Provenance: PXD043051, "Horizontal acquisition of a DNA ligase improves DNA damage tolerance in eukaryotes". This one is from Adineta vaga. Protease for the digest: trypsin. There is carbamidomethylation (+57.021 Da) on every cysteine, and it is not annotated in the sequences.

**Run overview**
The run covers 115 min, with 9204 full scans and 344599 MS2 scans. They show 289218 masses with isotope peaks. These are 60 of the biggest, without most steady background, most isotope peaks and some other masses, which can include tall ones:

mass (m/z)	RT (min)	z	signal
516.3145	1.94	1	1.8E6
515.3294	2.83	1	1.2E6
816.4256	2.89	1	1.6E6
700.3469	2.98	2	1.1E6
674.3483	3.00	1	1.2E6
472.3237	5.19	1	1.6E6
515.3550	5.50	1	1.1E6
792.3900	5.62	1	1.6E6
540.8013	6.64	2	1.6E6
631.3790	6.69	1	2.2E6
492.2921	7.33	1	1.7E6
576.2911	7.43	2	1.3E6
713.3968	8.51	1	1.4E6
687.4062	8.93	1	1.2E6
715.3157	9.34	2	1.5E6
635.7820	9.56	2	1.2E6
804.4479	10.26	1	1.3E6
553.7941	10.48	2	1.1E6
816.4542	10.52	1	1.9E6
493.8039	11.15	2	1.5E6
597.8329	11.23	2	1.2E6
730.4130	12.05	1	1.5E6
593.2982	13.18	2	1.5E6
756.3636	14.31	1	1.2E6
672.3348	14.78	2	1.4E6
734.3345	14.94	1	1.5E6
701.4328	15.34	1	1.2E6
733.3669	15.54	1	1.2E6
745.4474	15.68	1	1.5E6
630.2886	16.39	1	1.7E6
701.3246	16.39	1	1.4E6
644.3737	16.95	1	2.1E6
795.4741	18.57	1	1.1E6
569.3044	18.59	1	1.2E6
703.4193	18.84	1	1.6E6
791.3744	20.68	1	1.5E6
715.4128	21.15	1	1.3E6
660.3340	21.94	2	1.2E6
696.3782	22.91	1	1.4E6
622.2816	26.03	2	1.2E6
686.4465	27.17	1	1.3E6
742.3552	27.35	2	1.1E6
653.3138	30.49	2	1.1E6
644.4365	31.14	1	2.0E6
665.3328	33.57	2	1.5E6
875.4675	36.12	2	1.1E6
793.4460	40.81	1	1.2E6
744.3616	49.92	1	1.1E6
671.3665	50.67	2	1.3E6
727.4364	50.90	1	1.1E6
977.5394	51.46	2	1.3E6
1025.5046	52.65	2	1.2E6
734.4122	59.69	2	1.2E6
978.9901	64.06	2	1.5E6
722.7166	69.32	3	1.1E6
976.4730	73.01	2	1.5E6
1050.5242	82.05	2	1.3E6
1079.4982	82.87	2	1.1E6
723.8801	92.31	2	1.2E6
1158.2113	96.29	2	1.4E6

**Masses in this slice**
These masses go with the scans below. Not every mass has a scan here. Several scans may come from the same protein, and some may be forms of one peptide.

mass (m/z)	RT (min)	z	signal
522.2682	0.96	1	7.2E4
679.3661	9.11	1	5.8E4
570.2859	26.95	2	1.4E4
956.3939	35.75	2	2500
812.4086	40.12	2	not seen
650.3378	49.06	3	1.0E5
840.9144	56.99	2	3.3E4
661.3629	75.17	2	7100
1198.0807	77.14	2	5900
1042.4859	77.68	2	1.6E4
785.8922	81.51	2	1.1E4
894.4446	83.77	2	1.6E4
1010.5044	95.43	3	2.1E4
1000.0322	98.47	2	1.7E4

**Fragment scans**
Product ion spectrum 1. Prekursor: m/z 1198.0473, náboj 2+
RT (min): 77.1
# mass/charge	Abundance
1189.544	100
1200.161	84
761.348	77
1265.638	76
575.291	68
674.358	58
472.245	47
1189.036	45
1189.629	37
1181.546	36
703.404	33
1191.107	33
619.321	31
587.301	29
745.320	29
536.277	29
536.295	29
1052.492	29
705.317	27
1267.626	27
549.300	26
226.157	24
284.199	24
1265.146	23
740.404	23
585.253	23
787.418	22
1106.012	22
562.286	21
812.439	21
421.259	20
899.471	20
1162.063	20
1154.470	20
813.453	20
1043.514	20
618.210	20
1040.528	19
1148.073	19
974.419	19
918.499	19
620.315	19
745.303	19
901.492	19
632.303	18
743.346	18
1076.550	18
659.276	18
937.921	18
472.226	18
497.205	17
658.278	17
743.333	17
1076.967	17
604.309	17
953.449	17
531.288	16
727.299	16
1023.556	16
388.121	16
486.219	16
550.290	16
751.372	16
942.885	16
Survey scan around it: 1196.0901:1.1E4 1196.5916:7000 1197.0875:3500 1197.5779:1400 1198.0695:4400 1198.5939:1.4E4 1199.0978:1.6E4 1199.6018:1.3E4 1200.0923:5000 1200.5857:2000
Peak annotations: nothing assigned
Sequences that fit: no reliable match

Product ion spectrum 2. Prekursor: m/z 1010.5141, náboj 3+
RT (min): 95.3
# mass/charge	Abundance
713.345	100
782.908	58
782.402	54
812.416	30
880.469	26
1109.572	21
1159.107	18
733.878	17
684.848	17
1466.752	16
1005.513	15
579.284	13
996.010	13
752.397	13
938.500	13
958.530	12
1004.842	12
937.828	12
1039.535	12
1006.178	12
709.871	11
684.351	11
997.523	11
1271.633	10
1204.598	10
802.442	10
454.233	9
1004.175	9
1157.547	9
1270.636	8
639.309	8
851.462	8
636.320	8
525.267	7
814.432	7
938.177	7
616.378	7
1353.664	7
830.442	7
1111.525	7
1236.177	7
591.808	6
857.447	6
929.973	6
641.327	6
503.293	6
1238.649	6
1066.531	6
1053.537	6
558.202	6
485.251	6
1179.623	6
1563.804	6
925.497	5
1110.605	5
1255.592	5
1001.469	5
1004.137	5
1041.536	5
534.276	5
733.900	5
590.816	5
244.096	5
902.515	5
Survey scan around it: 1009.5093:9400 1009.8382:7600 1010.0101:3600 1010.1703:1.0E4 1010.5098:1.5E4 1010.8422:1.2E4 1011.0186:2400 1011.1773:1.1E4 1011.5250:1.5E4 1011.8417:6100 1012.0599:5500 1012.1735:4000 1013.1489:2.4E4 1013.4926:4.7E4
Peak annotations: y3 at 485.251 | y5 at 713.345 | y6 at 812.416 | y7 at 925.497 | y8 at 1039.535 | y10 at 1238.649 | y11 at 1353.664 | y15 2+ at 880.469 | b8 at 997.523 | b9 at 1157.547 | b9 2+ at 579.284 | b10 at 1270.636 | b11 2+ at 684.351 | b12 at 1466.752 | b12 2+ at 733.878 | b13 at 1563.804 | b13 2+ at 782.402 | b17 2+ at 996.010 | b19 2+ at 1109.572 | b20 2+ at 1159.107 | p-NH3 3+ at 1004.842 | int PIDQ at 454.233 | int PIDQA at 525.267 | int PIDQAN at 639.309 | b11 2+ 13C at 684.848 | b13 2+ 13C at 782.908 | b10 13C at 1271.633
Sequences that fit:
* LLPHMYIECIPVPIDQANLVPMYFR, 99%

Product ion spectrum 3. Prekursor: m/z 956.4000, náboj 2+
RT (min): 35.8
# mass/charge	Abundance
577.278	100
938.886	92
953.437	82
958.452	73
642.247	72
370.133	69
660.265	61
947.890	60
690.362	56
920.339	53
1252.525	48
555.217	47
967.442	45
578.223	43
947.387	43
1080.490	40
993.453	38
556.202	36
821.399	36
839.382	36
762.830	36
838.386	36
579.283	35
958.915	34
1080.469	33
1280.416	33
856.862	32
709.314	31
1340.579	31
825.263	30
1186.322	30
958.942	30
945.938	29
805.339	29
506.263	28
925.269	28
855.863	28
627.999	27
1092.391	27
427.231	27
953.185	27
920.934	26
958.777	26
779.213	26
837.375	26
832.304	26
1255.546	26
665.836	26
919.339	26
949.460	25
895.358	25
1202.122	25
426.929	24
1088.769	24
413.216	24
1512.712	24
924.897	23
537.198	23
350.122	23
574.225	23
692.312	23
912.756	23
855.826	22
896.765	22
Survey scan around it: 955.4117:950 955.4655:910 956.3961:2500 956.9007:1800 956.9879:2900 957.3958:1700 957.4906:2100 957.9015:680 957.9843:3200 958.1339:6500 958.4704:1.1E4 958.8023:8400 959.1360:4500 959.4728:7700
Peak annotations: nothing assigned
Sequences that fit: unidentified

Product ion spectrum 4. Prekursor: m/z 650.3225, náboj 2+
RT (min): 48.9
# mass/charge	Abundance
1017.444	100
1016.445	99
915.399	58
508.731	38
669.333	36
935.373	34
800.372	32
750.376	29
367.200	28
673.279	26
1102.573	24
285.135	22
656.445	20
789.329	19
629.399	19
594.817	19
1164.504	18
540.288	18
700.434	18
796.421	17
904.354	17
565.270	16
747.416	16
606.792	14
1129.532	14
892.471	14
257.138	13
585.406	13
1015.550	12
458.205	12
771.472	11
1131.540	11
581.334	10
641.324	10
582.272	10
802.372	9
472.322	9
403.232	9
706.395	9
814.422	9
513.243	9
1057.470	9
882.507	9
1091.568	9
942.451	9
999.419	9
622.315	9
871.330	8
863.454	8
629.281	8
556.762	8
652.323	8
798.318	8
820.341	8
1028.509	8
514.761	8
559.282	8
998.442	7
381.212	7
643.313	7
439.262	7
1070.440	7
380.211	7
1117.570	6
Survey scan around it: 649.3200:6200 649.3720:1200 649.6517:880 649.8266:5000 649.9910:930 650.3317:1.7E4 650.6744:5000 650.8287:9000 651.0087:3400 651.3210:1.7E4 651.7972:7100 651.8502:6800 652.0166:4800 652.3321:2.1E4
Peak annotations: y3 at 403.232 | y4 at 540.288 | y5 at 669.333 | y6 at 800.372 | y8 at 1016.445 | y8 2+ at 508.731 | y9 at 1129.532 | y9 2+ at 565.270 | y8-H2O at 998.442 | y8-NH3 at 999.419 | y9-NH3 2+ at 556.762 | p-H2O 2+ at 641.324 | y8 13C at 1017.444
Sequences that fit:
* GLISEMEHLDR, 95%
Probable co-eluting peptide: HFLDCFDYGK/2 at m/z 651.28, with b2 at 285.135 | y3 at 367.200 | b4 at 513.243 | b5 at 673.279 | y6 at 789.329 | b6 at 820.341 | y7 at 904.354 | b7 at 935.373 | y9 at 1164.504

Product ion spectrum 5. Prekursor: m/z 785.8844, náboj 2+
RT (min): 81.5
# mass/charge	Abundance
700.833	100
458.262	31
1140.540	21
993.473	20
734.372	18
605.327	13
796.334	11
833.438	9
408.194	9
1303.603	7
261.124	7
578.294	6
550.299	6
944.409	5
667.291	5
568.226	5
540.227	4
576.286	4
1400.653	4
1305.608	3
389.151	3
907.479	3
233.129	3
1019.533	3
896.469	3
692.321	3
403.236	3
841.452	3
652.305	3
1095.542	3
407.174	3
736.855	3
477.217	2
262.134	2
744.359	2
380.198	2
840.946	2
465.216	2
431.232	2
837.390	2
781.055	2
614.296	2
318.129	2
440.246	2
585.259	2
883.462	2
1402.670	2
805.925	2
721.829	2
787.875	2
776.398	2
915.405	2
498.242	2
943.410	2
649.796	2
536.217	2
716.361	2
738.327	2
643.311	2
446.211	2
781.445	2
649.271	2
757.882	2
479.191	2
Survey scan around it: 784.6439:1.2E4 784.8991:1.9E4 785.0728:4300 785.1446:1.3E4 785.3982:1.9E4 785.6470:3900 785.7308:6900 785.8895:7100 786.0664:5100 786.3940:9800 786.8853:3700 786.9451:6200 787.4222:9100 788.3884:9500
Peak annotations: y4 at 458.262 | y5 at 605.327 | y6 at 734.372 | y7 at 833.438 | y8 at 993.473 | y9 at 1140.540 | y10 at 1303.603 | y10 2+ at 652.305 | y11 at 1400.653 | y11 2+ at 700.833 | b4 at 431.232 | b5 at 578.294 | b6 at 738.327 | b7 at 837.390 | y4-H2O at 440.246 | y6-H2O at 716.361 | y11-NH3 2+ at 692.321 | a4 at 403.236 | a5 at 550.299 | int PY-CO at 233.129 | int PY at 261.124 | int CVE at 389.151 | int FCV at 407.174 | int PYF at 408.194 | int FCVE at 536.217 | int PYFC at 568.226 | int PYFCV at 667.291 | int PYFCVE at 796.334
Sequences that fit:
* GLPYFCVEFPVDK, 99%

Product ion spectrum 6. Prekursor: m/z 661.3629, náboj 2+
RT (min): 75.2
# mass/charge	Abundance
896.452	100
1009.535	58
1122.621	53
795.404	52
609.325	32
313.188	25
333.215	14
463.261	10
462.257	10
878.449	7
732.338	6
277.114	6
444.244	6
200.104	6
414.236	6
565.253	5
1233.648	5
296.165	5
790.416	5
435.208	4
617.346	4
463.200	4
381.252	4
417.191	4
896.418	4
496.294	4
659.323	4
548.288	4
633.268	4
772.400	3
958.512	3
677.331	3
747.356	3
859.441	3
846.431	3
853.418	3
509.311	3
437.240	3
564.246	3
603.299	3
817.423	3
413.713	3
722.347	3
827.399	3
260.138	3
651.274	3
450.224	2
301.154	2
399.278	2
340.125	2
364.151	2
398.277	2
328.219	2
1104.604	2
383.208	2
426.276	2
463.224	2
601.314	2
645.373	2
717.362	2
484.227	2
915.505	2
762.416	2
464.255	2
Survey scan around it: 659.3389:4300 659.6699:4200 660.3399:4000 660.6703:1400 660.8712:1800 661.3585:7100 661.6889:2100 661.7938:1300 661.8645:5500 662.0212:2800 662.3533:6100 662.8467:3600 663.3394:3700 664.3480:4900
Peak annotations: y3 at 333.215 | y4 at 462.257 | y5 at 609.325 | y6 at 795.404 | y7 at 896.452 | y8 at 1009.535 | y9 at 1122.621 | b2 at 200.104 | b3 at 313.188 | b4 at 426.276 | y4-H2O at 444.244 | y7-H2O at 878.449 | y9-H2O at 1104.604 | y10-NH3 at 1233.648 | b5-H2O at 509.311 | a4 at 398.277 | int FES at 364.151 | int WFE at 463.200 | int ITWF at 548.288 | int TWFE at 564.246
Sequences that fit:
* AQLITWFESVK, 99%

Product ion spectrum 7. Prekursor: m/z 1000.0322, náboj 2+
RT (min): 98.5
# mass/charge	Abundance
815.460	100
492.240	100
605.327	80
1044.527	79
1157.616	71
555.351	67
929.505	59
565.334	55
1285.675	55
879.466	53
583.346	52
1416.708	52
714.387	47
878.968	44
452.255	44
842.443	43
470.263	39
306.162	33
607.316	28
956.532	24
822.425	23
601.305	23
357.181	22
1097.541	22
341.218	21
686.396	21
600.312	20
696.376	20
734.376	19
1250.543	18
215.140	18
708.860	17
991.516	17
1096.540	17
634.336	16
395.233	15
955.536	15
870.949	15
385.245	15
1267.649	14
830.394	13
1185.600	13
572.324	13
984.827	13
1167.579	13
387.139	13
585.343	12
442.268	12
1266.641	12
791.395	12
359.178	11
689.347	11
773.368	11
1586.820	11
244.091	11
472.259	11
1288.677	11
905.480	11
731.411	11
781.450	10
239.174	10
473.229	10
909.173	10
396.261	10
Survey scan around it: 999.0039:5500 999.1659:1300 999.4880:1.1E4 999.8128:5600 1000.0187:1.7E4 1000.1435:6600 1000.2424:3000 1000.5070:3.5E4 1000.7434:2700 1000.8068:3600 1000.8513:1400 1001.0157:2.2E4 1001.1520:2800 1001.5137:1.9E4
Peak annotations: y2 at 306.162 | y3 at 492.240 | y4 at 605.327 | y6 at 815.460 | y7 at 929.505 | y8 at 1044.527 | y9 at 1157.616 | y10 at 1285.675 | y11 at 1416.708 | y11 2+ at 708.860 | y13 at 1586.820 | y14 2+ at 822.425 | y15 2+ at 878.968 | b5 at 470.263 | b6 at 583.346 | b7 at 714.387 | b8 at 842.443 | b9 at 955.536 | y10-H2O 2+ at 634.336 | b4-H2O at 395.233 | b5-H2O at 452.255 | b6-H2O at 565.334 | b7-H2O at 696.376 | b11-NH3 at 1167.579 | a2 at 215.140 | a5 at 442.268 | a6 at 555.351 | a7 at 686.396 | p-NH3 2+ at 991.516 | int ILGG at 341.218 | int GGLM at 359.178 | y15 2+ 13C at 879.466
Sequences that fit:
* EILGGLMQLDNPLLWMR, 99%

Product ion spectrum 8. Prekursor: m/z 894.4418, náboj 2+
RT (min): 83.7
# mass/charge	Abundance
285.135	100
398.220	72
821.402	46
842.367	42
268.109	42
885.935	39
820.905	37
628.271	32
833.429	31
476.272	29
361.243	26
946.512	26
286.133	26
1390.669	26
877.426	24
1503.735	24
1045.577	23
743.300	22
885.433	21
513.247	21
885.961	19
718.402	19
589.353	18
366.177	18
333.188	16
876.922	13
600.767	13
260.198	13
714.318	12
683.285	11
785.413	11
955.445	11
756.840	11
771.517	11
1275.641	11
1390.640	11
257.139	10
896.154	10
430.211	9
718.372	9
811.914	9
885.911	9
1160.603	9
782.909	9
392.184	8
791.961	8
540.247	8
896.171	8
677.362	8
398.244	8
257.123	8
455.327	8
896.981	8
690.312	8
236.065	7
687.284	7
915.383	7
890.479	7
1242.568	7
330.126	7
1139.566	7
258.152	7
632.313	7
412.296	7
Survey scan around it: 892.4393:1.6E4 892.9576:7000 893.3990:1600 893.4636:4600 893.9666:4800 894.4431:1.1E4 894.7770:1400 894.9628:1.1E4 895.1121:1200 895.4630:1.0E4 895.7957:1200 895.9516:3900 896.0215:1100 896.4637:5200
Peak annotations: nothing assigned
Sequences that fit: unknown

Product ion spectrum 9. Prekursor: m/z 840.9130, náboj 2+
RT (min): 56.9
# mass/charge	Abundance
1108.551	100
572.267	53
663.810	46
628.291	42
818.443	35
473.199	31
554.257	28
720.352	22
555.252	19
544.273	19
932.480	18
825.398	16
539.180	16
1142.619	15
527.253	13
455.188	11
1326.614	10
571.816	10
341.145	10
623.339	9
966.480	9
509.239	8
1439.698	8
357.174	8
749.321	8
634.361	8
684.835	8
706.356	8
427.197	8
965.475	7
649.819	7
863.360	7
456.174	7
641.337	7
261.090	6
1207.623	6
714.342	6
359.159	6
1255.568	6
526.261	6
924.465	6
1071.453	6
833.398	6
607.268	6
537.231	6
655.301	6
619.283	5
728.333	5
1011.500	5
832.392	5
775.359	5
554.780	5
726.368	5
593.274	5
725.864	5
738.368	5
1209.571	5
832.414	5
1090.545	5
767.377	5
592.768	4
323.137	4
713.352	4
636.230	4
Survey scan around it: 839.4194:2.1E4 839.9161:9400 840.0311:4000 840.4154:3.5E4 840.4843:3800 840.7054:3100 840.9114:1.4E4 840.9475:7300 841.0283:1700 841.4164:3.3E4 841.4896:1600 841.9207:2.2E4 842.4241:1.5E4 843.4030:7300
Peak annotations: y5 at 634.361 | y7 at 818.443 | y8 at 932.480 | y10 at 1142.619 | y10 2+ at 571.816 | b2 at 261.090 | b4 at 539.180 | b5 at 636.230 | b6 at 749.321 | b7 at 863.360 | p-NH3 2+ at 832.392
Sequences that fit:
* MEYDPINPSPYNIK, 90%

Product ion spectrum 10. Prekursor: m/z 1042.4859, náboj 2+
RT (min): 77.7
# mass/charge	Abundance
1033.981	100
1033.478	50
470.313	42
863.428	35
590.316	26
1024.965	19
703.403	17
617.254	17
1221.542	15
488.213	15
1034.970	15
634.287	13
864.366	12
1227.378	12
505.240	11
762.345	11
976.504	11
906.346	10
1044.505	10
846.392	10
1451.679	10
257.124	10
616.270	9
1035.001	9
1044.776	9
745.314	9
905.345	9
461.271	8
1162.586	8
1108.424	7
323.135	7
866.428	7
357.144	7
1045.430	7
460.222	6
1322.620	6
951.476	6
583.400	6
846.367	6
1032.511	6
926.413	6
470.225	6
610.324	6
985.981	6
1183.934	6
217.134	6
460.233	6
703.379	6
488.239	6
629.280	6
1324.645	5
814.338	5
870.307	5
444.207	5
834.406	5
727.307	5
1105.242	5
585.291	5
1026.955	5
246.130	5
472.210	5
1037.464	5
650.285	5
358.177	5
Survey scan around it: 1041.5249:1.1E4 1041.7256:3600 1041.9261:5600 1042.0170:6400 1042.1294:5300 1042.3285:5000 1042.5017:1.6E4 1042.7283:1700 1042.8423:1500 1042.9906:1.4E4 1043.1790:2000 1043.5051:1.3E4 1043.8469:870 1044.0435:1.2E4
Peak annotations: y4 at 461.271 | y5 at 590.316 | y6 at 703.403 | y7 at 863.428 | y8 at 976.504 | y9 at 1162.586 | y10 at 1322.620 | b2 at 257.124 | b3 at 358.177 | b4 at 505.240 | b5 at 634.287 | b6 at 762.345 | b9 at 1221.542 | y7-NH3 at 846.392 | b4-NH3 at 488.213 | b5-H2O at 616.270 | b5-NH3 at 617.254 | b6-NH3 at 745.314 | b7-NH3 at 905.345 | p-H2O 2+ at 1033.478 | p-NH3 2+ at 1033.981 | int ENLS at 444.207
Sequences that fit:
* QQTFEQCWLCIENLSK, 99%

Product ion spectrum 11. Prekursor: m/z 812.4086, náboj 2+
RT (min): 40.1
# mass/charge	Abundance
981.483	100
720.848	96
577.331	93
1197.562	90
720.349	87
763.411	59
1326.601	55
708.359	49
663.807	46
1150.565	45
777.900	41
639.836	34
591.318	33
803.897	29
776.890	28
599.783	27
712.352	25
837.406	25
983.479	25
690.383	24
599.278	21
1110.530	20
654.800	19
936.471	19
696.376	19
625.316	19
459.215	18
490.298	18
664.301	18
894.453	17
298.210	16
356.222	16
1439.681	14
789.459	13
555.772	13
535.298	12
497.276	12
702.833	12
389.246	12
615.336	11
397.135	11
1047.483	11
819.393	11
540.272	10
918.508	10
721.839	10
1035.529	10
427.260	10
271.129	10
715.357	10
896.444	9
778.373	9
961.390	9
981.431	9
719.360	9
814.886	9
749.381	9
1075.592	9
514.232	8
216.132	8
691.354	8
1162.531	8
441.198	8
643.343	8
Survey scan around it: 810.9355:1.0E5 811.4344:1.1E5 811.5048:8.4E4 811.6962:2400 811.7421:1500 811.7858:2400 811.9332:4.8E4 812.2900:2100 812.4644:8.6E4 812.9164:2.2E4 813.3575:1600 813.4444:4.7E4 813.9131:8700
Peak annotations: y3 at 389.246 | y4 at 490.298 | y5 at 577.331 | y6 at 763.411 | y7 at 894.453 | y8 at 981.483 | y9 at 1110.530 | y9 2+ at 555.772 | y10 at 1197.562 | y10 2+ at 599.278 | y11 at 1326.601 | y11 2+ at 663.807 | y12 at 1439.681 | y12 2+ at 720.349 | y13 2+ at 776.890 | b3 at 298.210 | b4 at 427.260 | b9 at 1047.483 | y11-H2O 2+ at 654.800 | b6-H2O at 625.316 | b7-H2O at 712.352 | p-NH3 2+ at 803.897 | y10 2+ 13C at 599.783 | y12 2+ 13C at 720.848
Sequences that fit:
* ALLESESMWSTNKK, 99%

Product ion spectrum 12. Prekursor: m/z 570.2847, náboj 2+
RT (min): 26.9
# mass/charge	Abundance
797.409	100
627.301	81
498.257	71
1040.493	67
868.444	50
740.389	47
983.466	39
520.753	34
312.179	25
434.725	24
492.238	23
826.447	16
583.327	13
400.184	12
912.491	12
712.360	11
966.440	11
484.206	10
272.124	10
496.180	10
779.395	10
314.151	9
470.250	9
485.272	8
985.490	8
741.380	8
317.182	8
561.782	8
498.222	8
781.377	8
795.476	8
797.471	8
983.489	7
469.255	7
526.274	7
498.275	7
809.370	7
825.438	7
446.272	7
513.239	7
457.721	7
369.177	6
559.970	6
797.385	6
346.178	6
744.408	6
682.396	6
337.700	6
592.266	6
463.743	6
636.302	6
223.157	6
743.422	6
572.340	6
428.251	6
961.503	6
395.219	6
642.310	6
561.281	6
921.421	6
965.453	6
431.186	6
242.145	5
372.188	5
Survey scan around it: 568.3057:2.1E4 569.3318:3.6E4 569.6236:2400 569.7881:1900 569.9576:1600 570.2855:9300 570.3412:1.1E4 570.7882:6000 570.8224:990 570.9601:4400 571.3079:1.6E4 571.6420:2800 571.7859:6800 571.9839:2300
Peak annotations: y2 at 312.179 | y3 at 498.257 | y4 at 627.301 | y5 at 740.389 | y6 at 797.409 | y7 at 868.444 | y7 2+ at 434.725 | y8 at 983.466 | y8 2+ at 492.238 | y9 at 1040.493 | y9 2+ at 520.753 | b3 at 272.124 | b5 at 400.184 | b7 at 642.310 | b9 at 965.453 | y6-H2O at 779.395 | y8-NH3 at 966.440 | a5 at 372.188 | p-H2O 2+ at 561.281
Sequences that fit:
* VGDAGLEWHR, 99%

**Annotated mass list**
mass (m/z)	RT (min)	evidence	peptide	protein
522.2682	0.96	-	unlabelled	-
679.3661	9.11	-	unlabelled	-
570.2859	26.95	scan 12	VGDAGLEWHR	CWF19-like protein 2 (A0A814TV11)
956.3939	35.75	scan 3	unlabelled	-
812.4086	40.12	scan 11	ALLESESMWSTNKK	CWF19-like protein 2 (A0A814TV11)
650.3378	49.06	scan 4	GLISEMEHLDR	a variant or close relative of non-specific serine/threonine protein kinase (A0A813Q9D6)
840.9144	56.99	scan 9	MEYDPINPSPYNIK	non-specific serine/threonine protein kinase (A0A813Q9D6)
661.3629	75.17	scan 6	AQLITWFESVK	non-specific serine/threonine protein kinase (A0A813Q9D6)
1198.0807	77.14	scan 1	unlabelled	-
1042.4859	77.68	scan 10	QQTFEQCWLCIENLSK	CWF19-like protein 2 (A0A814TV11)
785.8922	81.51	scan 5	GLPYFCVEFPVDK	CWF19-like protein 2 (A0A814TV11)
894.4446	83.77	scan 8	unlabelled	-
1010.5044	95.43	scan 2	LLPHMYIECIPVPIDQANLVPMYFR	CWF19-like protein 2 (A0A814TV11)
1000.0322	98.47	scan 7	EILGGLMQLDNPLLWMR	CWF19-like protein 2 (A0A814TV11)

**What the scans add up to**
- Scans 2, 5, 7, 10, 11 and 12: 6 peptides of CWF19-like protein 2 (XAT740_LOCUS21817, A0A814TV11, Adineta ricciae). These scans cover residues 133-142, 459-474, 551-575, 577-590, 609-621 and 647-663 of its 693 residues.
- Scans 4, 6 and 9: 3 peptides of non-specific serine/threonine protein kinase (XAT740_LOCUS1094, A0A813Q9D6, Adineta ricciae) or of its close relatives.